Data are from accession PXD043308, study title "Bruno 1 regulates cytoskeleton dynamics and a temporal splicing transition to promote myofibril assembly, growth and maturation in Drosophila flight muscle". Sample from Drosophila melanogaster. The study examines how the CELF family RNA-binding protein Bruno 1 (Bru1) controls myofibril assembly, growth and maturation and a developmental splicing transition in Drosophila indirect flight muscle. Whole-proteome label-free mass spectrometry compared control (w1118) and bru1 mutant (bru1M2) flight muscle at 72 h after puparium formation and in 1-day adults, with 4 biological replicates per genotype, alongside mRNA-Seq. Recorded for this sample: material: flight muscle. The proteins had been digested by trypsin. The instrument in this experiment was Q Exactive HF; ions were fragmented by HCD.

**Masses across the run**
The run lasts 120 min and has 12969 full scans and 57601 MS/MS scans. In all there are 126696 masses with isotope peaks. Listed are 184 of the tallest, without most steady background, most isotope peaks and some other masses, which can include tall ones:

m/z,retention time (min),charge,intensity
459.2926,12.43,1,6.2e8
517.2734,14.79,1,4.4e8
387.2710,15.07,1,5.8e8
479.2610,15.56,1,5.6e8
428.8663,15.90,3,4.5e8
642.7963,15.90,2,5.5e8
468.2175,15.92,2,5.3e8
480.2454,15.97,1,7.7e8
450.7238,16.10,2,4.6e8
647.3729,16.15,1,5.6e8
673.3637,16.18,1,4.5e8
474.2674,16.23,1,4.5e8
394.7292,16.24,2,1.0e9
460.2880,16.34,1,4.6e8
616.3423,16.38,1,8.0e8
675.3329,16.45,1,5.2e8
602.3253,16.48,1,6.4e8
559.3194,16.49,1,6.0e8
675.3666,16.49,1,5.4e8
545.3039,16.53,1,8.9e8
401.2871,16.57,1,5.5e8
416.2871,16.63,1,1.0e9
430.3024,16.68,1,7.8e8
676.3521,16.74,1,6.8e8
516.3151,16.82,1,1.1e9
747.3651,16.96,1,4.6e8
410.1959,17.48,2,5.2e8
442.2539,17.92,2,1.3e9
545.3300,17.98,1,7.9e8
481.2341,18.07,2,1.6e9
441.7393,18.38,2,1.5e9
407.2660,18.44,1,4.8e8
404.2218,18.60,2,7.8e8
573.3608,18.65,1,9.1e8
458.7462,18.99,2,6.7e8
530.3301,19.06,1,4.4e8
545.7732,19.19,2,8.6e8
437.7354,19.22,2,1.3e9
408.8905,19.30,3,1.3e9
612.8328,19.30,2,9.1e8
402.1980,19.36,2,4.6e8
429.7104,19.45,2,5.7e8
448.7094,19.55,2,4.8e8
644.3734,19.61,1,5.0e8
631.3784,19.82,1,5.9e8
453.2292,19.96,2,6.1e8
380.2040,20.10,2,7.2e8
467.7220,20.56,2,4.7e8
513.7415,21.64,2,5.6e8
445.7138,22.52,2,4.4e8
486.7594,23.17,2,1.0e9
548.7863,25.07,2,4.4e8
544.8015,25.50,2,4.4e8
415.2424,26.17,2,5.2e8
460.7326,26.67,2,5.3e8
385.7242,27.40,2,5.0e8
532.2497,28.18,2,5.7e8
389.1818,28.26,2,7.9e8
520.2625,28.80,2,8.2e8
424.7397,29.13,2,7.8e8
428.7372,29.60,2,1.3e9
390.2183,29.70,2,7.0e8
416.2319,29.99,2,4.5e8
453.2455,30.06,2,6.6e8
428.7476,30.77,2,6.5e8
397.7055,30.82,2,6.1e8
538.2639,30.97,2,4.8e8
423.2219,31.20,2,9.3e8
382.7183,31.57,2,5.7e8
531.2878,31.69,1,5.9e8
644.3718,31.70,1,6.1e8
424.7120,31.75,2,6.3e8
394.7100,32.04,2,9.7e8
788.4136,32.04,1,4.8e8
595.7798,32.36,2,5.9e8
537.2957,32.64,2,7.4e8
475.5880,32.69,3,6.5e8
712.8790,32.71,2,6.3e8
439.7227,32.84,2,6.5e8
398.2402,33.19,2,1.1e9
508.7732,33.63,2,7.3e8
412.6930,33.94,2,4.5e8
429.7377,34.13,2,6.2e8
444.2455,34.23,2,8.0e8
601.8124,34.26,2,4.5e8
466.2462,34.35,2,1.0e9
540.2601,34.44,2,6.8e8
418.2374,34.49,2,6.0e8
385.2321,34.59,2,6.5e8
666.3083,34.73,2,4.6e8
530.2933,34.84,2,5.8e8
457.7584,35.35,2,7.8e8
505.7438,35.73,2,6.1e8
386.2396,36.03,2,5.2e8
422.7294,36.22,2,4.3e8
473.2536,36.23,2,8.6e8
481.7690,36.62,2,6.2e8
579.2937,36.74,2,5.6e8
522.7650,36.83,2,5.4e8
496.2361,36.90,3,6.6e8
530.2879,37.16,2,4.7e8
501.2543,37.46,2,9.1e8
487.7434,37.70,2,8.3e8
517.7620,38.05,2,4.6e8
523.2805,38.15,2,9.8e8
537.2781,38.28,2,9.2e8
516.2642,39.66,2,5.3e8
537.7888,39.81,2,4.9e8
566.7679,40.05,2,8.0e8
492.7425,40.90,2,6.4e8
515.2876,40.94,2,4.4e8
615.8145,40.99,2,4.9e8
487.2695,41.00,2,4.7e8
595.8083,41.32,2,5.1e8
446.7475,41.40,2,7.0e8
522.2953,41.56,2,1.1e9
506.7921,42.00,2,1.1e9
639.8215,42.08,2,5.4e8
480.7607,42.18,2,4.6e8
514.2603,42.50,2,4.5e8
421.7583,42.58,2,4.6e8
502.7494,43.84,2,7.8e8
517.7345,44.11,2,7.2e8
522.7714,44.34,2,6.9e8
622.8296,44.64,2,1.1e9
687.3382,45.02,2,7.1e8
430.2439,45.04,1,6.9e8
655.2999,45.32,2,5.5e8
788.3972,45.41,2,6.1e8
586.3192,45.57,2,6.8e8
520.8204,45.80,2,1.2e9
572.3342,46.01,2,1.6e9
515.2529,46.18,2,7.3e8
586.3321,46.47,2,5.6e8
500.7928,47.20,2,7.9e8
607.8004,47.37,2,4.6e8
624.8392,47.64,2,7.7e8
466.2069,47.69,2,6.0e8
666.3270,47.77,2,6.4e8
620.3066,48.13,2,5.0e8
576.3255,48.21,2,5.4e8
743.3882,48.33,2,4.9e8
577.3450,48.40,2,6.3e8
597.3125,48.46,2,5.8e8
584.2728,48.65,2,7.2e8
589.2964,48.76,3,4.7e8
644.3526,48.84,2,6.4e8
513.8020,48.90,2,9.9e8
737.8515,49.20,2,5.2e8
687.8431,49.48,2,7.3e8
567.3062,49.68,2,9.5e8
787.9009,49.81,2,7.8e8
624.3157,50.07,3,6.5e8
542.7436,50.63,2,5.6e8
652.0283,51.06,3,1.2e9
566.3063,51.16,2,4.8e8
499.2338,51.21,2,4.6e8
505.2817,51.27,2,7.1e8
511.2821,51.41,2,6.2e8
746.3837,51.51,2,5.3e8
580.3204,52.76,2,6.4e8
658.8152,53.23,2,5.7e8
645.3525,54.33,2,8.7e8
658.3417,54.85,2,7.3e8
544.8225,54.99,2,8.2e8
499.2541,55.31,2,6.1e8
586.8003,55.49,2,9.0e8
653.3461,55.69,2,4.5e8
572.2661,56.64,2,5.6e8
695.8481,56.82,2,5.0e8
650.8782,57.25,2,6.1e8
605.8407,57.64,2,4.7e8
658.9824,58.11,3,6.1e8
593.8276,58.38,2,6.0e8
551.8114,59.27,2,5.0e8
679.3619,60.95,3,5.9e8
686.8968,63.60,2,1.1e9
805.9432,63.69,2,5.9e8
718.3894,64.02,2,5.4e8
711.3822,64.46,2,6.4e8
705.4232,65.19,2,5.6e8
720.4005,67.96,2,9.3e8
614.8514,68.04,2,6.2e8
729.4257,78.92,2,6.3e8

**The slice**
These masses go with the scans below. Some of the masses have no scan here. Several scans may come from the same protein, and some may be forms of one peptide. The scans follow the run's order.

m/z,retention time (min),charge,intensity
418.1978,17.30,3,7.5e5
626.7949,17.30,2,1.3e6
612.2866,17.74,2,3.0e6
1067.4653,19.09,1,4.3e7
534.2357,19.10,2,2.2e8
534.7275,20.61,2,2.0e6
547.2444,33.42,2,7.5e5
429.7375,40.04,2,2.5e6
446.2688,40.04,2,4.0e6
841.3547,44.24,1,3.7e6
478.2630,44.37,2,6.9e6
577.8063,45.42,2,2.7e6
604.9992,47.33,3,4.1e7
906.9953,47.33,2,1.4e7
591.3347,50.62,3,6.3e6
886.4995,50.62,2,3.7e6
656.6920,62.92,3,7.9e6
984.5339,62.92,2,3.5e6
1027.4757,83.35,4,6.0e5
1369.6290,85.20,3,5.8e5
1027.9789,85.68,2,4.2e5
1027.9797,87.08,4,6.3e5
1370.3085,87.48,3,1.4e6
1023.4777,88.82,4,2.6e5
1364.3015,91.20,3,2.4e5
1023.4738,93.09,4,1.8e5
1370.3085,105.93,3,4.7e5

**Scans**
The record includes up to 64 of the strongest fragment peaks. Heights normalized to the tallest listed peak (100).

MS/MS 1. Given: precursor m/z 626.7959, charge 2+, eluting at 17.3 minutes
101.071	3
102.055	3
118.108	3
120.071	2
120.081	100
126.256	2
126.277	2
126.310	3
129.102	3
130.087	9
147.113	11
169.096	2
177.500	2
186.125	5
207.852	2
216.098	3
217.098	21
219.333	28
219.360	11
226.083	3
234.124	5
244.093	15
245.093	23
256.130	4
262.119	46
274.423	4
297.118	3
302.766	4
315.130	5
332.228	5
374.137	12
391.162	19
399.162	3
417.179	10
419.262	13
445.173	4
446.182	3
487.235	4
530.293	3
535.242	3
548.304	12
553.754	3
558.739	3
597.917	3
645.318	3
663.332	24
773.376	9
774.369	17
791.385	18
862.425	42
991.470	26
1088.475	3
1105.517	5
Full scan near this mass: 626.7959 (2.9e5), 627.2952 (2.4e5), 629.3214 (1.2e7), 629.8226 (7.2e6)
Peak identities:
y1 +K: 147.11
y2 +K[+57.0215]: 332.23
y3 +S: 419.26
y4 +E: 548.30
y5 +D: 663.33
y6 +Q: 791.39
y7 +A: 862.43
y8 +E: 991.47
y9 +N: 1105.52
b2 +FN: 262.12
b3 +E: 391.16
y1-H2O: 129.10
y1-NH3: 130.09
y4-H2O: 530.29
y5-H2O: 645.32
y6-H2O: 773.38
y6-NH3: 774.37
y8-H2O(2+): 487.24
b2-NH3: 245.09
b3-NH3: 374.14
b4-NH3: 445.17
b9-H2O: 1088.48
a2: 234.12
internal NE-CO: 216.10
internal NE-H2O: 226.08
internal NE: 244.09
internal NEA-H2O: 297.12
internal NEA: 315.13
Q immonium: 101.07
E immonium: 102.06
F immonium: 120.08
Proposed sequence: FNEAQDESK[+57.0215]K [0.90]
From: ATP synthase subunit alpha, mitochondrial (blw, P35381)

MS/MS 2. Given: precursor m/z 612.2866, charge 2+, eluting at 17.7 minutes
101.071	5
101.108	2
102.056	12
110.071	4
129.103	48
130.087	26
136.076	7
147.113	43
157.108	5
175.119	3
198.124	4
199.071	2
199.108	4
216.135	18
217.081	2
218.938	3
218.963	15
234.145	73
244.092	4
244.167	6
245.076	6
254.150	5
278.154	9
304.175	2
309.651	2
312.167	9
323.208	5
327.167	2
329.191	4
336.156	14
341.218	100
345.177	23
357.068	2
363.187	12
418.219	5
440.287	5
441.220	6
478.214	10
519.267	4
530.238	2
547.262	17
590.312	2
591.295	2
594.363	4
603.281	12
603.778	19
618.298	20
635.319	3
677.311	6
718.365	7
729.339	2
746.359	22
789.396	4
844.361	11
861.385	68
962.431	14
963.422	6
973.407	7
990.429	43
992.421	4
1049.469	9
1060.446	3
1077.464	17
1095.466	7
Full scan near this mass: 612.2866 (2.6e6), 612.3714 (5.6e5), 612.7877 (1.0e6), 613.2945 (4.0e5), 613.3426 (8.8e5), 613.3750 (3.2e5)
Peak identities:
y1 +K: 147.11
y2 +S: 234.15
y3 +E: 363.19
y4 +D: 478.21
y6 +AQ: 677.31
b2 +RF: 304.18
b3 +N: 418.22
b4 +E: 547.26
b5 +A: 618.30
b5(2+): 309.65
b6 +Q: 746.36
b7 +D: 861.39
b8 +E: 990.43
b9 +S: 1077.46
y1-H2O: 129.10
y1-NH3: 130.09
y2-H2O: 216.14
y3-H2O: 345.18
b4-NH3: 530.24
b6-NH3: 729.34
b7-NH3: 844.36
b8-NH3: 973.41
a4: 519.27
a6: 718.37
a8: 962.43
a9: 1049.47
precursor-H2O(2+): 603.28
precursor-NH3(2+): 603.78
internal ES-H2O: 199.07
internal ES: 217.08
internal NE: 244.09
internal DE: 245.08
Q immonium: 101.07
K immonium: 101.11
E immonium: 102.06
Proposed sequence: RFNEAQDESK [0.99]
From: ATP synthase subunit alpha, mitochondrial (blw, P35381)

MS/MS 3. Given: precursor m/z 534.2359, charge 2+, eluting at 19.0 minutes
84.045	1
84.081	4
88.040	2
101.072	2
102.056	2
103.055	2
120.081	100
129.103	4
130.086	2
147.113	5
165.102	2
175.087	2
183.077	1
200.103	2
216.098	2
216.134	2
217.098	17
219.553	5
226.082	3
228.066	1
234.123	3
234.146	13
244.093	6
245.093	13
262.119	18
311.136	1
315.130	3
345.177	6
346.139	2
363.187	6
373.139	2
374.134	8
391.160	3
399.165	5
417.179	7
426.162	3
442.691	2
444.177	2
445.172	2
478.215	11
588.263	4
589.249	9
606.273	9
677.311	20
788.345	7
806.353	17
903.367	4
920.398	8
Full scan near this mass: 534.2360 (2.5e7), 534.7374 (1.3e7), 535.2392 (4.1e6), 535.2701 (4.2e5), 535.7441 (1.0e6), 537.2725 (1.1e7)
Relative to scan 2, this peptide measures about 156.10 Da lighter. Recurring here: scan 2's y1, y2, y3, y4 and y6. Shifted by that mass: that scan's b3 to 262.12 (b2 here), b4 to 391.16 (b3 here).
Peak identities:
y1 +K: 147.11
y2 +S: 234.15
y3 +E: 363.19
y4 +D: 478.22
y5 +Q: 606.27
y6 +A: 677.31
y7 +E: 806.35
y8 +N: 920.40
b2 +FN: 262.12
b3 +E: 391.16
y1-H2O: 129.10
y1-NH3: 130.09
y2-H2O: 216.13
y3-H2O: 345.18
y5-H2O: 588.26
y5-NH3: 589.25
y7-H2O: 788.35
y8-NH3: 903.37
b2-NH3: 245.09
b3-NH3: 374.13
b4-NH3: 445.17
a2: 234.12
internal AQ: 200.10
internal NE-CO: 216.10
internal NE-H2O: 226.08
internal NE: 244.09
internal NEA: 315.13
E-H2O immonium: 84.05
K-NH3 immonium: 84.08
D immonium: 88.04
Q immonium: 101.07
E immonium: 102.06
F immonium: 120.08
Proposed sequence: FNEAQDESK [0.99]
From: ATP synthase subunit alpha, mitochondrial (blw, P35381)

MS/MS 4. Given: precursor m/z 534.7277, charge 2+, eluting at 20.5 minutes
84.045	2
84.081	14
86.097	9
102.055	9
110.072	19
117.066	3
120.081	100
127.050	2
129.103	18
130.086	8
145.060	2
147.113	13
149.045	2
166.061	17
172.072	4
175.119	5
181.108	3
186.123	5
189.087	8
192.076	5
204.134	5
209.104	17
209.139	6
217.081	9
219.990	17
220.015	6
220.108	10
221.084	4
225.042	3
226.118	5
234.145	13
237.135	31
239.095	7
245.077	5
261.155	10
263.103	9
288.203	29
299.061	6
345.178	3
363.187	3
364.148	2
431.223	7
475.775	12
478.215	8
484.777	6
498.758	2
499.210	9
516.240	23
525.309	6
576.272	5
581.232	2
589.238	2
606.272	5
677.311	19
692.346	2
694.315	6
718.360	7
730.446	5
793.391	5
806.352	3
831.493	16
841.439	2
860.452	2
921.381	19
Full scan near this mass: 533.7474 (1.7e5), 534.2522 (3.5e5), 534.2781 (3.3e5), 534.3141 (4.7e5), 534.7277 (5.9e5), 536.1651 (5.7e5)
Compared with scan 3, this peptide measures about 0.98 Da heavier. Shared peaks include that scan's y1, y2, y3, y4, y5, y6 and y7. Moved by the same mass: scan 3's b2 to 263.10, y8 to 921.38.
Peak identities:
y1 +K: 147.11
y2 +S: 234.15
y3 +E: 363.19
y4 +D: 478.22
y5 +Q: 606.27
y6 +A: 677.31
y7 +E: 806.35
y8 +N[+0.9840]: 921.38
b2 +FN[+0.9840]: 263.10
y1-H2O: 129.10
y1-NH3: 130.09
y3-H2O: 345.18
a3: 364.15
E-H2O immonium: 84.05
K-NH3 immonium: 84.08
E immonium: 102.06
F immonium: 120.08
Proposed sequence: FN[+0.9840]EAQDESK [0.99]
From: ATP synthase subunit alpha, mitochondrial (blw, P35381)

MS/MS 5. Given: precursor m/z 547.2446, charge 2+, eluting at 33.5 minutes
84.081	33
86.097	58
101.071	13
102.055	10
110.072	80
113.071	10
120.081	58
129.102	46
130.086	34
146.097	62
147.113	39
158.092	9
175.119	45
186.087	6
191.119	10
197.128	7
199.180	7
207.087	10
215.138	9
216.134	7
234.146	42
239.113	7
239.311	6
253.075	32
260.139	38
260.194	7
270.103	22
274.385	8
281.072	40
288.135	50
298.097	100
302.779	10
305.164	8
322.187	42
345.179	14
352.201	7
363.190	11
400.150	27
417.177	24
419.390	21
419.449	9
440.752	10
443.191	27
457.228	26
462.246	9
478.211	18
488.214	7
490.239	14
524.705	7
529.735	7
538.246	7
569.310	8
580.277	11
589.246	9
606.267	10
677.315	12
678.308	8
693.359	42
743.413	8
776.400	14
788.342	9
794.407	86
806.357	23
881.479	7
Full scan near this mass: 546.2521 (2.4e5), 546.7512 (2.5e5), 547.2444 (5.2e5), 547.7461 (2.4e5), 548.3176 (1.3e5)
Compared with scan 3, this peptide measures about 26.02 Da heavier. Shared peaks include that scan's y1, y2, y3, y4, y5, y6 and y7. Shifted by that mass: that scan's b2 to 288.14, b3 to 417.18.
Peak identities:
y1 +K: 147.11
y2 +S: 234.15
y3 +E: 363.19
y4 +D: 478.21
y5 +Q: 606.27
y6 +A: 677.32
y7 +E: 806.36
b2 +[+26.0157]-FN: 288.14
b3 +E: 417.18
b4 +A: 488.21
y1-H2O: 129.10
y1-NH3: 130.09
y2-H2O: 216.13
y3-H2O: 345.18
y5-NH3: 589.25
y7-H2O: 788.34
b3-NH3: 400.15
a1: 146.10
a2: 260.14
precursor-H2O(2+): 538.25
internal NEAQ: 443.19
K-NH3 immonium: 84.08
Q immonium: 101.07
E immonium: 102.06
F immonium: 120.08
Proposed sequence: [+26.0157]-FNEAQDESK [0.85]
From: ATP synthase subunit alpha, mitochondrial (blw, P35381)

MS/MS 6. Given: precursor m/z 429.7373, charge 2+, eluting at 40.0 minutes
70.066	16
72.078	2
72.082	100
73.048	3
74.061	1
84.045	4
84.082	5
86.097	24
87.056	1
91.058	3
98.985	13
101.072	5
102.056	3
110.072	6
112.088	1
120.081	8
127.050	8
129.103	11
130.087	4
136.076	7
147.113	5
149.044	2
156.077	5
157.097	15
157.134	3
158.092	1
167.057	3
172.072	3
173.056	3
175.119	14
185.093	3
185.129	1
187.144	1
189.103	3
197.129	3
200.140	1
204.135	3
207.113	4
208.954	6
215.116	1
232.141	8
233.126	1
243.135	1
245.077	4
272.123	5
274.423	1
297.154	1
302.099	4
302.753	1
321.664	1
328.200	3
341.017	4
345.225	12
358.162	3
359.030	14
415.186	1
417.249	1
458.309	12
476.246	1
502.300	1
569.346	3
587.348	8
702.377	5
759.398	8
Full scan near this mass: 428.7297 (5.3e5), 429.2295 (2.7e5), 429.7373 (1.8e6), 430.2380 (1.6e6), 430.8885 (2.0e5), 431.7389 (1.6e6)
Peak identities:
y1 +R: 175.12
y2 +G: 232.14
y3 +L: 345.23
y4 +L: 458.31
y5 +E: 587.35
y6 +D: 702.38
y7 +G: 759.40
b2 +VG: 157.10
b3 +D: 272.12
y1-NH3: 158.09
y2-NH3: 215.12
y3-NH3: 328.20
y5-H2O: 569.35
a2: 129.10
internal GD: 173.06
internal EL: 243.14
internal DE: 245.08
internal GDE: 302.10
internal DEL: 358.16
internal GDEL: 415.19
V immonium: 72.08
E-H2O immonium: 84.05
L/I immonium: 86.10
E immonium: 102.06
R-NH3 immonium: 112.09
Proposed sequence: VGDELLGR [0.99]
From: ATP synthase subunit alpha, mitochondrial (blw, P35381)

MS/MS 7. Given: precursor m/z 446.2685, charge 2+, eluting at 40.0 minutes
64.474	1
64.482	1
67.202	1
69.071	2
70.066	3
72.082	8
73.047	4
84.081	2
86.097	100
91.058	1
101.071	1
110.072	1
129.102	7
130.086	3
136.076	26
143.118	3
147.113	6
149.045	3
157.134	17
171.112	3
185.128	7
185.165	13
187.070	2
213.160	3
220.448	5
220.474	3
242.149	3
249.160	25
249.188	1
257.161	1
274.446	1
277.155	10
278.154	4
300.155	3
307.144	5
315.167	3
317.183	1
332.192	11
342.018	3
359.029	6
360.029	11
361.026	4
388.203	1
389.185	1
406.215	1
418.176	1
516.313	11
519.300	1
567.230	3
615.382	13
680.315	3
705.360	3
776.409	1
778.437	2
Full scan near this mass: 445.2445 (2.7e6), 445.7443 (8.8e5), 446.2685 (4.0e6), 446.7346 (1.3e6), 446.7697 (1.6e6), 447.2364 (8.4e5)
Peak identities:
y1 +K: 147.11
y3 +GQ: 332.19
y5 +AI: 516.31
y6 +V: 615.38
b2 +IY: 277.16
y1-H2O: 129.10
y1-NH3: 130.09
y2-H2O: 257.16
y3-NH3: 315.17
a2: 249.16
internal VA-CO: 143.12
internal AI-CO: 157.13
internal VA: 171.11
internal AI: 185.13
internal AIG: 242.15
V immonium: 72.08
K-NH3 immonium: 84.08
L/I immonium: 86.10
Q immonium: 101.07
Y immonium: 136.08
Proposed sequence: IYVAIGQK [0.98]
From: ATP synthase subunit alpha, mitochondrial (blw, P35381)

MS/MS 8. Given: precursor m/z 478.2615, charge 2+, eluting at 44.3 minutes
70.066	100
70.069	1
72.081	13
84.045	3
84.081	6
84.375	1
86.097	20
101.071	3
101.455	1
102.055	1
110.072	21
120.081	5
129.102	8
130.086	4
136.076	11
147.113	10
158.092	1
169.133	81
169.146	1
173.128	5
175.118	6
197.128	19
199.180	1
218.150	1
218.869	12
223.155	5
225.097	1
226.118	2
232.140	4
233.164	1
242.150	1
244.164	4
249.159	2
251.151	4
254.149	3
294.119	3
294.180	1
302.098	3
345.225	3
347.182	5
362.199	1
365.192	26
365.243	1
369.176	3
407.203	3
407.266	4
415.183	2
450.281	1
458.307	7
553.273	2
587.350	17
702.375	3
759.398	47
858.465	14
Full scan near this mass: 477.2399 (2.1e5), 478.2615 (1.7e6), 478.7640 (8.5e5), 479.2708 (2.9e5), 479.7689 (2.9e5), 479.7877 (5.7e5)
Relative to scan 6, the neutral mass is about 97.05 Da heavier. Shared peaks include scan 6's y1, y2, y3, y4, y5, y6 and y7. Moved by the same mass: that scan's b2 to 254.15 (b3 here), b3 to 369.18 (b4 here).
Peak identities:
y1 +R: 175.12
y2 +G: 232.14
y3 +L: 345.23
y4 +L: 458.31
y5 +E: 587.35
y5(2+): 294.18
y6 +D: 702.38
y7 +G: 759.40
y8 +V: 858.47
b2 +PV: 197.13
b3 +G: 254.15
b4 +D: 369.18
y1-NH3: 158.09
a2: 169.13
internal GDE: 302.10
internal GDEL: 415.18
P immonium: 70.07
V immonium: 72.08
E-H2O immonium: 84.05
L/I immonium: 86.10
E immonium: 102.06
Proposed sequence: PVGDELLGR [0.99]
From: ATP synthase subunit alpha, mitochondrial (blw, P35381)

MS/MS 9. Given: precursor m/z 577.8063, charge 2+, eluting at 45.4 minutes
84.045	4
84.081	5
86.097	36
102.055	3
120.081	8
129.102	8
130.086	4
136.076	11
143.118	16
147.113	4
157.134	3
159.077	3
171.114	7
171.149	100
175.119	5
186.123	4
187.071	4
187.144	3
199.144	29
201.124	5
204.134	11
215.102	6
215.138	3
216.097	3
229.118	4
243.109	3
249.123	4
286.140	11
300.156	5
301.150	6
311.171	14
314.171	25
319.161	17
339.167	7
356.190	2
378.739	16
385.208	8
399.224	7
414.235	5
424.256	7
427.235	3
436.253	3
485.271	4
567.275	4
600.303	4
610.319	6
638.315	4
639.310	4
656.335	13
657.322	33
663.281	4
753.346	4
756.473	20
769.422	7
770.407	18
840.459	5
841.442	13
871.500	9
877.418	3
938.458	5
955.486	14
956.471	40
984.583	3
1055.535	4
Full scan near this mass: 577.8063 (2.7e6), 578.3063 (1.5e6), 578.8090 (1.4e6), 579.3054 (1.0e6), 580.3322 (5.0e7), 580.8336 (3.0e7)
Peak identities:
y1 +K: 147.11
y2 +G: 204.13
y3 +D: 319.16
y6 +N[-17.0265]AI: 600.30
y7 +G: 657.32
y8 +L: 770.41
y9 +A: 841.44
y10 +D: 956.47
y11 +V: 1055.54
b2 +VV: 199.14
b3 +D: 314.17
b4 +A: 385.21
y1-H2O: 129.10
y1-NH3: 130.09
y2-H2O: 186.12
y3-H2O: 301.15
y4-H2O: 414.24
y5-H2O: 485.27
y7-H2O: 639.31
y10-H2O: 938.46
a2: 171.15
internal LG-CO: 143.12
internal DA-CO: 159.08
internal LG: 171.11
internal DA: 187.07
internal ID-CO: 201.12
internal VD: 215.10
internal ID: 229.12
internal VDA: 286.14
internal DAL: 300.16
internal ALGN[-17.0265]: 339.17
internal VDAL: 399.22
K-NH3 immonium: 84.08
L/I immonium: 86.10
Proposed sequence: VVDALGN[-17.0265]AIDGK [0.75]
From: ATP synthase subunit alpha, mitochondrial (blw, P35381), if the peptide is right

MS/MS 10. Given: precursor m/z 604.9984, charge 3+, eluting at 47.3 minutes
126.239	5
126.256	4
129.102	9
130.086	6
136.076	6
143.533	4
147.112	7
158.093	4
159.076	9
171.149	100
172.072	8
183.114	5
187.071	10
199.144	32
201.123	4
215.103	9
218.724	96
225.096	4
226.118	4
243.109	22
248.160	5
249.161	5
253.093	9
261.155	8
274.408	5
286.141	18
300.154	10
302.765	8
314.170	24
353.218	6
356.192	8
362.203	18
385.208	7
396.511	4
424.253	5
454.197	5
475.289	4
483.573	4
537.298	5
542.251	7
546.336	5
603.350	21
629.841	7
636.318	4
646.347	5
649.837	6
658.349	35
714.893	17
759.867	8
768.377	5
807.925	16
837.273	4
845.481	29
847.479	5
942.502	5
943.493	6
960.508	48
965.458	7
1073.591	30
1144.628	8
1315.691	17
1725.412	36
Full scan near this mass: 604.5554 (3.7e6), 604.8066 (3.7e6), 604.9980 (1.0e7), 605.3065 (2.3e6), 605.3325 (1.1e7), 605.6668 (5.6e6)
Peak identities:
y1 +K: 147.11
y2 +T: 248.16
y3 +N: 362.20
y4 +I: 475.29
y6 +GA: 603.35
y8 +GK[+57.0215]: 845.48
y9 +D: 960.51
y10 +I: 1073.59
y10(2+): 537.30
y11 +A: 1144.63
y12(2+) +N: 629.84
y13 +G: 1315.69
y13(2+): 658.35
y14(2+) +L: 714.89
y16(2+) +DA: 807.93
b2 +VV: 199.14
b3 +D: 314.17
b4 +A: 385.21
y1-H2O: 129.10
y1-NH3: 130.09
y9-H2O: 942.50
y9-NH3: 943.49
y13-NH3(2+): 649.84
a2: 171.15
internal DA-CO: 159.08
internal GN: 172.07
internal DA: 187.07
internal VD: 215.10
internal GNA: 243.11
internal VDA: 286.14
internal DAL: 300.15
internal ALGN: 356.19
Proposed sequence: VVDALGNAIDGK[+57.0215]GAINTK [0.75]
From: ATP synthase subunit alpha, mitochondrial (blw, P35381), if the peptide is right

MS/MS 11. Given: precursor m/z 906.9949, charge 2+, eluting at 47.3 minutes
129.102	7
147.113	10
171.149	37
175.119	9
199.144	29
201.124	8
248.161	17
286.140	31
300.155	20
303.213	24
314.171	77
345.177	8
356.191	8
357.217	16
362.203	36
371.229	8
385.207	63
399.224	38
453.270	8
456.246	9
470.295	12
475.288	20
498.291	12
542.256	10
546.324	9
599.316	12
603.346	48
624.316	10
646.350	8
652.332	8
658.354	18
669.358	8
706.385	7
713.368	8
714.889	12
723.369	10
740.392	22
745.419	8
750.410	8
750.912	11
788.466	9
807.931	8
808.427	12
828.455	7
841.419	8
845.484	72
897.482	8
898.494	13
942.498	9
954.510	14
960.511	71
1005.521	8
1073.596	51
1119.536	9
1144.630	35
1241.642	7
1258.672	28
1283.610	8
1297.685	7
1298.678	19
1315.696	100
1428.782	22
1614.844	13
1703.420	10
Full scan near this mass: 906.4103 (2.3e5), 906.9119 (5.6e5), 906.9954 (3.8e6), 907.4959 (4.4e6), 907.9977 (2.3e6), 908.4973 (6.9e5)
Peak identities:
y1 +K: 147.11
y2 +T: 248.16
y3 +N: 362.20
y4 +I: 475.29
y5 +A: 546.32
y6 +G: 603.35
y7 +K[+57.0215]: 788.47
y8 +G: 845.48
y9 +D: 960.51
y10 +I: 1073.60
y11 +A: 1144.63
y12 +N: 1258.67
y13 +G: 1315.70
y13(2+): 658.35
y14 +L: 1428.78
y14(2+): 714.89
y15(2+) +A: 750.41
y16 +D: 1614.84
y16(2+): 807.93
b2 +VV: 199.14
b3 +D: 314.17
b4 +A: 385.21
b5 +L: 498.29
b7 +GN: 669.36
b8 +A: 740.39
y1-H2O: 129.10
y3-NH3: 345.18
y8-NH3: 828.46
y9-H2O: 942.50
y12-NH3: 1241.64
y13-H2O: 1297.69
y13-NH3: 1298.68
y14-NH3(2+): 706.39
b7-NH3: 652.33
b8-NH3: 723.37
a2: 171.15
a5: 470.30
internal VDA: 286.14
internal DAL: 300.16
internal ALGN: 356.19
internal VDAL: 399.22
y15(2+) M+1: 750.91
y16(2+) M+1: 808.43
Proposed sequence: VVDALGNAIDGK[+57.0215]GAINTK [0.90]
From: ATP synthase subunit alpha, mitochondrial (blw, P35381)

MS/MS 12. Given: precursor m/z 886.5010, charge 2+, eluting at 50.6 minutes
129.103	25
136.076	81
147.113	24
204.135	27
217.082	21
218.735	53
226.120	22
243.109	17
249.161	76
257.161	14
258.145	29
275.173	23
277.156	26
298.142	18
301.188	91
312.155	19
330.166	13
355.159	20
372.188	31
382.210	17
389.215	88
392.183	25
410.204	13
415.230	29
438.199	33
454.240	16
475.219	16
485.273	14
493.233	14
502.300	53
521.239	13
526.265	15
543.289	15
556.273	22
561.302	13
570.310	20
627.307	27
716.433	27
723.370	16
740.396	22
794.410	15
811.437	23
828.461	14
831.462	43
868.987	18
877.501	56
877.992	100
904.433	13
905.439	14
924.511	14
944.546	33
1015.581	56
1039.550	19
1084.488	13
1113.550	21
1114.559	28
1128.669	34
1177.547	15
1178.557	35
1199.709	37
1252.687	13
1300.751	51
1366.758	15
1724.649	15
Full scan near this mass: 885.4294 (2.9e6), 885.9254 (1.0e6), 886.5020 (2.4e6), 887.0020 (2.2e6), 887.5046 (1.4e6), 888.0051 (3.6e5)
Peak identities:
y1 +K: 147.11
y2 +Q: 275.17
y3 +N: 389.22
y4 +I: 502.30
y6 +TI: 716.43
y7 +D: 831.46
y8 +I: 944.55
y9 +A: 1015.58
y10 +L: 1128.67
y11 +A: 1199.71
y12 +T: 1300.75
b8: 828.46
y1-H2O: 129.10
y2-H2O: 257.16
y2-NH3: 258.15
y3-NH3: 372.19
y4-NH3: 485.27
b4-H2O: 454.24
b5-NH3: 556.27
b6-NH3: 627.31
b7-NH3: 740.40
b8-NH3: 811.44
b9-NH3: 924.51
b10-NH3: 1039.55
b11-H2O(2+): 570.31
b12-H2O: 1252.69
b13-NH3: 1366.76
precursor-H2O(2+): 877.50
precursor-NH3(2+): 877.99
internal DT: 217.08
internal NQ: 243.11
internal IDT-H2O: 312.16
internal IDT: 330.17
internal GK[+57.0215]TA: 415.23
Proposed sequence: QTGK[+57.0215]TALAIDTIINQK [0.70]
From: ATP synthase subunit alpha, mitochondrial (blw, P35381), if the peptide is right

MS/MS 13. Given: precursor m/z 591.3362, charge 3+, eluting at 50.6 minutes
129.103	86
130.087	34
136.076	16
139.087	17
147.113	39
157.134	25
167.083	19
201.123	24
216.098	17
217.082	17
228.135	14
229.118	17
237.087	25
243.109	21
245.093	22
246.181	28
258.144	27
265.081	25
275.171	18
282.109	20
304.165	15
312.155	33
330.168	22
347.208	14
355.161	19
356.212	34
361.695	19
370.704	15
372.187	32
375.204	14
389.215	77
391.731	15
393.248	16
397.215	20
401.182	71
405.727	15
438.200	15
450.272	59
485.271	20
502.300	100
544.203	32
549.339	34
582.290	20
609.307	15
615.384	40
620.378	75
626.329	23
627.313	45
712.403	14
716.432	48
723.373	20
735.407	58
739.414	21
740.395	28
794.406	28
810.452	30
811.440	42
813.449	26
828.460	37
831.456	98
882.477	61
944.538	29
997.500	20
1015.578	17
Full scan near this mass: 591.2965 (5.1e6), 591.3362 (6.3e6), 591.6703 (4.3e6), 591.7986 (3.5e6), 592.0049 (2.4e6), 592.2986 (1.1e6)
Peak identities:
y1 +K: 147.11
y2 +Q: 275.17
y3 +N: 389.22
y4 +I: 502.30
y5 +I: 615.38
y6 +T: 716.43
y7 +D: 831.46
y8 +I: 944.54
y9 +A: 1015.58
b8: 828.46
b15(2+): 813.45
y1-H2O: 129.10
y1-NH3: 130.09
y2-NH3: 258.14
y3-NH3: 372.19
y4-NH3: 485.27
b6-H2O: 626.33
b6-NH3: 627.31
b7-H2O: 739.41
b7-NH3: 740.40
b7-NH3(2+): 370.70
b8-H2O: 810.45
b8-NH3: 811.44
b8-H2O(2+): 405.73
internal ID-CO: 201.12
internal DT: 217.08
internal IN: 228.14
internal ID: 229.12
internal NQ: 243.11
internal IDT-H2O: 312.16
internal IDT: 330.17
Proposed sequence: QTGK[+57.0215]TALAIDTIINQK [0.65]
From: ATP synthase subunit alpha, mitochondrial (blw, P35381), if the peptide is right

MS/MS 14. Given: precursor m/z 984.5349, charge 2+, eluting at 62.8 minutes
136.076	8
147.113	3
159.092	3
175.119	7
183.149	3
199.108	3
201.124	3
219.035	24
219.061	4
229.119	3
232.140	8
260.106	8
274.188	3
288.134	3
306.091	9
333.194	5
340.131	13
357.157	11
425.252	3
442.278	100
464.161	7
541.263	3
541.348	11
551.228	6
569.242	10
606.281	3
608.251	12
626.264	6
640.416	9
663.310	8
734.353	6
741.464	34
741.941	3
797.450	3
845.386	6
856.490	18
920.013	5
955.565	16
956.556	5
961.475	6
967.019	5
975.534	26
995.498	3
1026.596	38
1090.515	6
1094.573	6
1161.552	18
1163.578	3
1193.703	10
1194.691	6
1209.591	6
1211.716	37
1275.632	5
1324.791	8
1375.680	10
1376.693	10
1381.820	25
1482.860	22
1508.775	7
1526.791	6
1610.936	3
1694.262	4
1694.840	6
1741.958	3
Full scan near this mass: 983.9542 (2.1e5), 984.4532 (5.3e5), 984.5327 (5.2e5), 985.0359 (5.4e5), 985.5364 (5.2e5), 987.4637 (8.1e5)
Peak identities:
y1 +R: 175.12
y2 +G: 232.14
y4 +PI: 442.28
y5 +V: 541.35
y7 +SL: 741.46
y8 +D: 856.49
y9 +V: 955.57
y10 +A: 1026.60
y11 +K[+57.0215]: 1211.72
y12 +I: 1324.79
y13 +G: 1381.82
y14 +T: 1482.86
y14(2+): 741.94
y15 +Q: 1610.94
y16 +M: 1741.96
y17(2+) +P: 920.01
b14: 1526.79
y4-NH3: 425.25
y11-H2O: 1193.70
y11-NH3: 1194.69
y15-NH3(2+): 797.45
b3-H2O: 340.13
b5-H2O: 569.24
b6-H2O: 626.26
b9-H2O: 995.50
b10-H2O: 1094.57
b11-H2O: 1209.59
b14-H2O: 1508.78
a2: 199.11
precursor-H2O(2+): 975.53
internal SL: 201.12
internal MQ: 260.11
internal PMQ: 357.16
Proposed sequence: EPMQTGIK[+57.0215]AVDSLVPIGR [0.90]
From: ATP synthase subunit alpha, mitochondrial (blw, P35381)

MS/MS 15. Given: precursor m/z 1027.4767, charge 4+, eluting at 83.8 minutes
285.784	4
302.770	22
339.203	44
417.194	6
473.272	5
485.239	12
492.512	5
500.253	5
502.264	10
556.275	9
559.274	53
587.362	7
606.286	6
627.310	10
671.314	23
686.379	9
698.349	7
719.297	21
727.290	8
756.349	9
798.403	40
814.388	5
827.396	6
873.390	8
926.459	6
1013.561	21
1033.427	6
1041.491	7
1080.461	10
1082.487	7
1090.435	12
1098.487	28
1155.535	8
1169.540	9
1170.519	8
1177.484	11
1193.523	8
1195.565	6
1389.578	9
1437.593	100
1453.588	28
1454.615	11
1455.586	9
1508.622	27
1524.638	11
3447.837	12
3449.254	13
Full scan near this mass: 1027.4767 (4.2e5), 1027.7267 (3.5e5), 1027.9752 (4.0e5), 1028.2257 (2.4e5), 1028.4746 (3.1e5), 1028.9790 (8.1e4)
Peak identities:
y5: 671.31
y7 +AM: 873.39
y8 +C[+57.0215]: 1033.43
y9 +G: 1090.44
y10 +S: 1177.48
y12 +PY: 1437.59
y12(2+): 719.30
y13 +A: 1508.62
b4: 417.19
b11: 1098.49
b11-H2O: 1080.46
internal PLQ: 339.20
internal PLQY: 502.26
Proposed sequence: LTDSGAM[+15.9949]GYSVIVSATASDAAPLQYLAPYSGC[+57.0215]AMGEYFR [0.60]
From: ATP synthase subunit alpha, mitochondrial (blw, P35381), if the peptide is right

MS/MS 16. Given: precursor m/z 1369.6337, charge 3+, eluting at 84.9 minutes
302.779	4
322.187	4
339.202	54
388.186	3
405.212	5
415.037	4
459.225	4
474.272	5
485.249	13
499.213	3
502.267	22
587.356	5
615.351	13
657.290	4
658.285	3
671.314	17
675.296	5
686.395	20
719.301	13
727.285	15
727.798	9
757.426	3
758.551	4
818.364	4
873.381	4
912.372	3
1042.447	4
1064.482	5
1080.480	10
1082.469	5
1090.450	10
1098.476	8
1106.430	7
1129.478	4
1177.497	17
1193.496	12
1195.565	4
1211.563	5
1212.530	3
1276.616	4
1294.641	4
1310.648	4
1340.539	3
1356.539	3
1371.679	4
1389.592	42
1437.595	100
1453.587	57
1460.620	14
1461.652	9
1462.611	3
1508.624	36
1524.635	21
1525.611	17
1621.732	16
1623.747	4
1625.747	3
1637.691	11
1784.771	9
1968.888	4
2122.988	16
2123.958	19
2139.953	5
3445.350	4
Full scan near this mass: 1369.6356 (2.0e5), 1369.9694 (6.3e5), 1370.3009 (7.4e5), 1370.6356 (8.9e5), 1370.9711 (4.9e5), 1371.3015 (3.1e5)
Peak identities:
y2 +FR: 322.19
y3 +Y: 485.25
y5 +GE: 671.31
y7 +AM: 873.38
y9 +GC[+57.0215]: 1090.45
y10 +S: 1177.50
y11 +Y: 1340.54
y12 +P: 1437.60
y12(2+): 719.30
y13 +A: 1508.62
y14 +L: 1621.73
y15 +Y: 1784.77
y18 +PLQ: 2122.99
b9: 912.37
b11 +SV: 1098.48
b12 +I: 1211.56
b13 +V: 1310.65
b11-H2O: 1080.48
internal PLQ: 339.20
internal LQY: 405.21
internal PLQY: 502.27
internal PLQYL: 615.35
Proposed sequence: LTDSGAM[+15.9949]GYSVIVSATASDAAPLQYLAPYSGC[+57.0215]AMGEYFR [0.90]
From: ATP synthase subunit alpha, mitochondrial (blw, P35381)

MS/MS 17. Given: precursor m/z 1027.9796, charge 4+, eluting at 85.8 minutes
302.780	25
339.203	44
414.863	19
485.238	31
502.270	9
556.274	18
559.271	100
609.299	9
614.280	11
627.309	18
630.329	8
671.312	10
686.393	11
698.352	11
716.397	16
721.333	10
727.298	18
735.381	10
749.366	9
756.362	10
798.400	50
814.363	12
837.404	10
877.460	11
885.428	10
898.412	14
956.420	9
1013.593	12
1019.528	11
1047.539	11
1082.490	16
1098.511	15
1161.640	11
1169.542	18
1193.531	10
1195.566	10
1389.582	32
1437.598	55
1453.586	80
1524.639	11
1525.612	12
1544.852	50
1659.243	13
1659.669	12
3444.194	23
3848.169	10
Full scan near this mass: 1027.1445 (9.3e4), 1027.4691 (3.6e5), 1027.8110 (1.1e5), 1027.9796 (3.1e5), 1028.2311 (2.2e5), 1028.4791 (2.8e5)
Peak identities:
y5: 671.31
y12: 1453.59
y12(2+): 727.30
y13 +A: 1524.64
b11: 1082.49
b12 +I: 1195.57
y12-CH4SO: 1389.58
y16-NH3(2+): 956.42
Proposed sequence: LTDSGAMGYSVIVSATASDAAPLQYLAPYSGC[+57.0215]AM[+15.9949]GEYFR isolated at M+2 [0.60]
From: ATP synthase subunit alpha, mitochondrial (blw, P35381), if the peptide is right

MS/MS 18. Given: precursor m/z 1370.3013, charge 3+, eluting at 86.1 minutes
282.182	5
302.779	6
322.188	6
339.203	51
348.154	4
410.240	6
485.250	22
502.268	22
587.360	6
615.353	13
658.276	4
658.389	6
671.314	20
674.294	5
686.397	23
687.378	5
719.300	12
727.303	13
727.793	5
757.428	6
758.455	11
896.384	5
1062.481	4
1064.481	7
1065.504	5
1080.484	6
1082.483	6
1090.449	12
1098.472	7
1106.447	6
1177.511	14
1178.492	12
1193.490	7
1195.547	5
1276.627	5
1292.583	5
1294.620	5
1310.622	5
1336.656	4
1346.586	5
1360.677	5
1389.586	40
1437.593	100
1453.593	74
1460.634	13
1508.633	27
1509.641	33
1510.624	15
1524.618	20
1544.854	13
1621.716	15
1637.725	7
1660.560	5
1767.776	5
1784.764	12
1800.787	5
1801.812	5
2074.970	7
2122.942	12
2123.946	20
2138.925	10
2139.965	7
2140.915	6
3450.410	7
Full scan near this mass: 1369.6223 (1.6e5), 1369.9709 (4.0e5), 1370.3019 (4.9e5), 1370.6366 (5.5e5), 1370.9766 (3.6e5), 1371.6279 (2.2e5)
Peak identities:
y2 +FR: 322.19
y3 +Y: 485.25
y5 +GE: 671.31
y9: 1106.45
y10 +S: 1193.49
y12 +PY: 1453.59
y12(2+): 727.30
y13 +A: 1524.62
y14 +L: 1637.73
y15 +Y: 1800.79
b9: 896.38
b11 +SV: 1082.48
b12 +I: 1195.55
b13 +V: 1294.62
y12-CH4SO: 1389.59
y13-CH4SO: 1460.63
y18-CH4SO: 2074.97
b7-H2O: 658.28
b11-H2O: 1064.48
b13-H2O: 1276.63
internal APL: 282.18
internal PLQ: 339.20
internal PYS: 348.15
internal APLQ: 410.24
internal PLQY: 502.27
internal PLQYL: 615.35
Proposed sequence: LTDSGAMGYSVIVSATASDAAPLQYLAPYSGC[+57.0215]AM[+15.9949]GEYFR isolated at M+2 [0.65] / LTDSGAMGYSVIVSATASDAAPLQ[+0.9840]YLAPYSGC[+57.0215]AM[+15.9949]GEYFR isolated at M+1 [0.20]
From: ATP synthase subunit alpha, mitochondrial (blw, P35381)

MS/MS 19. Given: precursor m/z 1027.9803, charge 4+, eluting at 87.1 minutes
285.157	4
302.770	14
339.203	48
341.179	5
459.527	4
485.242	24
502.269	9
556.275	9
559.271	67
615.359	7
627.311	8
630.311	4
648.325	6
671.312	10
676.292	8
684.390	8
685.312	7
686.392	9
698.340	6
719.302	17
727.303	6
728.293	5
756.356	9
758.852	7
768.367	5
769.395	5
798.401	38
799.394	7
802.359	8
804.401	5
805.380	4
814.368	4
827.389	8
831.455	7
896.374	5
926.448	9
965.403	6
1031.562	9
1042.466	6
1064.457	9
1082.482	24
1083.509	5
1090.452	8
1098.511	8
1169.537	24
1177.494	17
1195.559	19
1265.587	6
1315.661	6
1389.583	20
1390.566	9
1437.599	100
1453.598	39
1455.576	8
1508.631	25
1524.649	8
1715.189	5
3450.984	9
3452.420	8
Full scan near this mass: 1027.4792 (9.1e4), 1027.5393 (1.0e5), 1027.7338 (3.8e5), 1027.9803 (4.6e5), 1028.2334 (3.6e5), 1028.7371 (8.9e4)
Peak identities:
y3 +YFR: 485.24
y5 +GE: 671.31
y6 +M: 802.36
y9 +GC[+57.0215]A: 1090.45
y10 +S: 1177.49
y12 +PY: 1437.60
y12(2+): 719.30
y13 +A: 1508.63
b7: 676.29
b9 +GY: 896.37
b11 +SV: 1082.48
b12 +I: 1195.56
b10-H2O: 965.40
b11-H2O: 1064.46
Proposed sequence: LTDSGAMGYSVIVSATASDAAP[+15.9949]LQYLAPYSGC[+57.0215]AMGEYFR isolated at M+2 [0.90]
From: ATP synthase subunit alpha, mitochondrial (blw, P35381)

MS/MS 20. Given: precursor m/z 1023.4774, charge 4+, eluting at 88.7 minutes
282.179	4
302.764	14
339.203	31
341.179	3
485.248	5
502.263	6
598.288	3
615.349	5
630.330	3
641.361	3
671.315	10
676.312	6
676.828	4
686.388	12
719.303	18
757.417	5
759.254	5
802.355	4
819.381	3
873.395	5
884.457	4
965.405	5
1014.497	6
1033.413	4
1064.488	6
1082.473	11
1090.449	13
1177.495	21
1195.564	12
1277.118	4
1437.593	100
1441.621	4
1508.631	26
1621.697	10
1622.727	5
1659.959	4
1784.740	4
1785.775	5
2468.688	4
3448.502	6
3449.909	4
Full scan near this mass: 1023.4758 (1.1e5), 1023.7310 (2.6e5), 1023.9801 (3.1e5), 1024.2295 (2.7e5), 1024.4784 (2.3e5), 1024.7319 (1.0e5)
Relative to scan 16, this peptide measures about 16.00 Da lighter. Recurring here: scan 16's y5, y7, y9, y10, y12, y12(2+), y13 and y14. Shifted by that mass: scan 16's b11 to 1082.47, b12 to 1195.56.
Peak identities:
y3 +YFR: 485.25
y5 +GE: 671.32
y6 +M: 802.36
y7 +A: 873.40
y8 +C[+57.0215]: 1033.41
y9 +G: 1090.45
y10 +S: 1177.50
y12 +PY: 1437.59
y12(2+): 719.30
y13 +A: 1508.63
y14 +L: 1621.70
b11: 1082.47
b12 +I: 1195.56
b10-H2O: 965.41
b11-H2O: 1064.49
internal APL: 282.18
internal PLQ: 339.20
internal PLQY: 502.26
internal PLQYL: 615.35
internal PLQYLA: 686.39
Proposed sequence: LTDSGAMGYSVIVSATASDAAPLQYLAPYSGC[+57.0215]AMGEYFR [0.90]
From: ATP synthase subunit alpha, mitochondrial (blw, P35381)

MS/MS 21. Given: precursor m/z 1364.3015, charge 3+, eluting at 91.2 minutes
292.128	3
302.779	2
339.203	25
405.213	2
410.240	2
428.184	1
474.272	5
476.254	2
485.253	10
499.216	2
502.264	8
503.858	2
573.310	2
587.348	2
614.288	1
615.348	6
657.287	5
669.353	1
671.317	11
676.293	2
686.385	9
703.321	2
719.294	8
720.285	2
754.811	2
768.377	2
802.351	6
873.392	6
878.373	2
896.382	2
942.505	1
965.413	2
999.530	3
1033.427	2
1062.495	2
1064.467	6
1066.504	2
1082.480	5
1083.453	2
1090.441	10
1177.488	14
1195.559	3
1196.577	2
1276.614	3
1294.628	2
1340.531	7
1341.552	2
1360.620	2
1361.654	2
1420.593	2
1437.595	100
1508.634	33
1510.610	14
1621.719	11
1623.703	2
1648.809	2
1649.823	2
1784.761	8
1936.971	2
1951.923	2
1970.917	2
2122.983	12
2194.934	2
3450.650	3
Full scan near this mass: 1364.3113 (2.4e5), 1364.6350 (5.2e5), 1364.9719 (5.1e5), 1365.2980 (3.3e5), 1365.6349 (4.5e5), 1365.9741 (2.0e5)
The same neutral mass as scan 20, at another charge, but 3 min later. Shared peaks include that scan's y7, y8, y9, y10, y12, y12(2+), y13 and y14.
Peak identities:
y3 +YFR: 485.25
y4 +E: 614.29
y5 +G: 671.32
y6 +M: 802.35
y7 +A: 873.39
y8 +C[+57.0215]: 1033.43
y9 +G: 1090.44
y10 +S: 1177.49
y11 +Y: 1340.53
y12 +P: 1437.60
y12(2+): 719.29
y13 +A: 1508.63
y13(2+): 754.81
y14 +L: 1621.72
y15 +Y: 1784.76
y18 +PLQ: 2122.98
b7: 676.29
b9 +GY: 896.38
b11 +SV: 1082.48
b12 +I: 1195.56
b13 +V: 1294.63
y12-NH3: 1420.59
b9-H2O: 878.37
b10-H2O: 965.41
b11-H2O: 1064.47
b13-H2O: 1276.61
internal QY: 292.13
internal PLQ: 339.20
internal LQY: 405.21
internal APLQ: 410.24
internal PLQY: 502.26
internal PLQYL: 615.35
internal PLQYLA: 686.39
Proposed sequence: LTDSGAMGYSVIVSATASDAAPLQYLAPYSGC[+57.0215]AMGEYFR [0.99]
From: ATP synthase subunit alpha, mitochondrial (blw, P35381)

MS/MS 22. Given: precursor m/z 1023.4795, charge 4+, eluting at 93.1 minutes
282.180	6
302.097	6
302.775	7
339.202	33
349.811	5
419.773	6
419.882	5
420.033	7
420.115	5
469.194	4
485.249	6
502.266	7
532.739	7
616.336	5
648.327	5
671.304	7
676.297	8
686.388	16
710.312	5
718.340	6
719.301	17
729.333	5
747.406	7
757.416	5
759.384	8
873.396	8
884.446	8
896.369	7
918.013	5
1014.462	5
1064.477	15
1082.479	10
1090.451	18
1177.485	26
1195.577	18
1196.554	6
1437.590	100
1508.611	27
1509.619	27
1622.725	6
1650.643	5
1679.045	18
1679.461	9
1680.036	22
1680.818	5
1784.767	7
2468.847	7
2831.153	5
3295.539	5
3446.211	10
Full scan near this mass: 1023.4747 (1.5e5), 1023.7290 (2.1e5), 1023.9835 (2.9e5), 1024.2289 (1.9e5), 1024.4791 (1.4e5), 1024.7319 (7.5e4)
Same neutral mass as scan 21, at another charge, but 2 min later. The peaks in common include scan 21's y5, y7, y9, y10, y12, y12(2+), y13 and y15.
Peak identities:
y3 +YFR: 485.25
y5 +GE: 671.30
y7 +AM: 873.40
y9 +GC[+57.0215]: 1090.45
y10 +S: 1177.49
y12 +PY: 1437.59
y12(2+): 719.30
y13 +A: 1508.61
y15 +YL: 1784.77
b7: 676.30
b9 +GY: 896.37
b11 +SV: 1082.48
b12 +I: 1195.58
b11-H2O: 1064.48
internal APL: 282.18
internal PLQ: 339.20
internal PLQY: 502.27
internal PLQYLA: 686.39
y13 M+1: 1509.62
Proposed sequence: LTDSGAMGYSVIVSATASDAAPLQYLAPYSGC[+57.0215]AMGEYFR [0.90]
From: ATP synthase subunit alpha, mitochondrial (blw, P35381)

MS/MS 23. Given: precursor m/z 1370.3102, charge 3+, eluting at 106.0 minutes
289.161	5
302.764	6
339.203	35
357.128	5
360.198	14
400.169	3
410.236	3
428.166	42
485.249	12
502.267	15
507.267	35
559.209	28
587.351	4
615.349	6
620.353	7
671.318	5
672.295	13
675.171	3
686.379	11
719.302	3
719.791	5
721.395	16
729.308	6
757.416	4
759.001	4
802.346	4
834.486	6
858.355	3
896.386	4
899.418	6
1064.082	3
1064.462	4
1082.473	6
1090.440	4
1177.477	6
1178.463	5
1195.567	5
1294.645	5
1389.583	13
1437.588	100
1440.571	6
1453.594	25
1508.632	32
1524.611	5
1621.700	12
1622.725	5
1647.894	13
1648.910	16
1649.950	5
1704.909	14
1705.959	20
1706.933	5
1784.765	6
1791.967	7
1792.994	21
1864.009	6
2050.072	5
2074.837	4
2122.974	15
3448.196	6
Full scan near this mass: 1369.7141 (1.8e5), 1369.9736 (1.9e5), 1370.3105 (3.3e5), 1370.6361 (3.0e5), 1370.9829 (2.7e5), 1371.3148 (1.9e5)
Peak identities:
y3 +YFR: 485.25
y5 +GE: 671.32
y6 +M: 802.35
y9 +GC[+57.0215]A: 1090.44
y10 +S: 1177.48
y12 +PY: 1437.59
y12(2+): 719.30
y13 +A: 1508.63
y14 +L: 1621.70
y15 +Y: 1784.77
b9: 896.39
b11 +SV: 1082.47
b12 +I: 1195.57
b13 +V: 1294.65
b11-H2O: 1064.46
Proposed sequence: LTDSGAMGYSVIVSATASDAAP[+15.9949]LQYLAPYSGC[+57.0215]AMGEYFR isolated at M+2 [0.90]
From: ATP synthase subunit alpha, mitochondrial (blw, P35381)

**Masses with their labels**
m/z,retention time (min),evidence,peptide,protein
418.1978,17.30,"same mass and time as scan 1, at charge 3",FNEAQDESK[+57.0215]K,blw
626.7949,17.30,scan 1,FNEAQDESK[+57.0215]K,blw
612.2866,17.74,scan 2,RFNEAQDESK,blw
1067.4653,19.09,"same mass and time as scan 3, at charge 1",FNEAQDESK,blw
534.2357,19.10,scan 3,FNEAQDESK,blw
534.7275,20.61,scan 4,FN[+0.9840]EAQDESK,blw
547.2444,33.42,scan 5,[+26.0157]-FNEAQDESK,blw
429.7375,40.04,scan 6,VGDELLGR,blw
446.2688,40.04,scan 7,IYVAIGQK,blw
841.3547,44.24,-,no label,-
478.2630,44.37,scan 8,PVGDELLGR,blw
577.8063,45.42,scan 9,VVDALGN[-17.0265]AIDGK (uncertain),"blw, if the peptide is right"
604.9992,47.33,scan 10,VVDALGNAIDGK[+57.0215]GAINTK (uncertain),"blw, if the peptide is right"
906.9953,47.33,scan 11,VVDALGNAIDGK[+57.0215]GAINTK,blw
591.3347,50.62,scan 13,QTGK[+57.0215]TALAIDTIINQK (uncertain),"blw, if the peptide is right"
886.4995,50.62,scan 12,QTGK[+57.0215]TALAIDTIINQK (uncertain),"blw, if the peptide is right"
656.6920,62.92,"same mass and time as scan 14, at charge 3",EPMQTGIK[+57.0215]AVDSLVPIGR,blw
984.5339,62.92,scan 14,EPMQTGIK[+57.0215]AVDSLVPIGR,blw
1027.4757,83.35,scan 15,LTDSGAM[+15.9949]GYSVIVSATASDAAPLQYLAPYSGC[+57.0215]AMGEYFR (uncertain),"blw, if the peptide is right"
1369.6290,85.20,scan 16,LTDSGAM[+15.9949]GYSVIVSATASDAAPLQYLAPYSGC[+57.0215]AMGEYFR,blw
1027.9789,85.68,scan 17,LTDSGAMGYSVIVSATASDAAPLQYLAPYSGC[+57.0215]AM[+15.9949]GEYFR isolated at M+2 (uncertain),"blw, if the peptide is right"
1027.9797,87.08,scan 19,LTDSGAMGYSVIVSATASDAAP[+15.9949]LQYLAPYSGC[+57.0215]AMGEYFR isolated at M+2,blw
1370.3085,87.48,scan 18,LTDSGAMGYSVIVSATASDAAPLQYLAPYSGC[+57.0215]AM[+15.9949]GEYFR isolated at M+2 (uncertain),blw
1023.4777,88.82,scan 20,LTDSGAMGYSVIVSATASDAAPLQYLAPYSGC[+57.0215]AMGEYFR,blw
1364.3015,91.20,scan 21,LTDSGAMGYSVIVSATASDAAPLQYLAPYSGC[+57.0215]AMGEYFR,blw
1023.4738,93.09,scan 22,LTDSGAMGYSVIVSATASDAAPLQYLAPYSGC[+57.0215]AMGEYFR,blw
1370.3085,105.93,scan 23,LTDSGAMGYSVIVSATASDAAP[+15.9949]LQYLAPYSGC[+57.0215]AMGEYFR isolated at M+2,blw

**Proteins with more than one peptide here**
- Scans 1, 2, 3, 4, 5, 6, 7, 8, 11, 14, 16, 18, 19, 20, 21, 22 and 23: 9 peptides of ATP synthase subunit alpha, mitochondrial (blw, P35381). These scans cover residues 140-166, 186-203, 230-240, 244-251 and 262-300 of its 552 residues. Scans 9, 10, 12, 13, 15 and 17 may belong here too.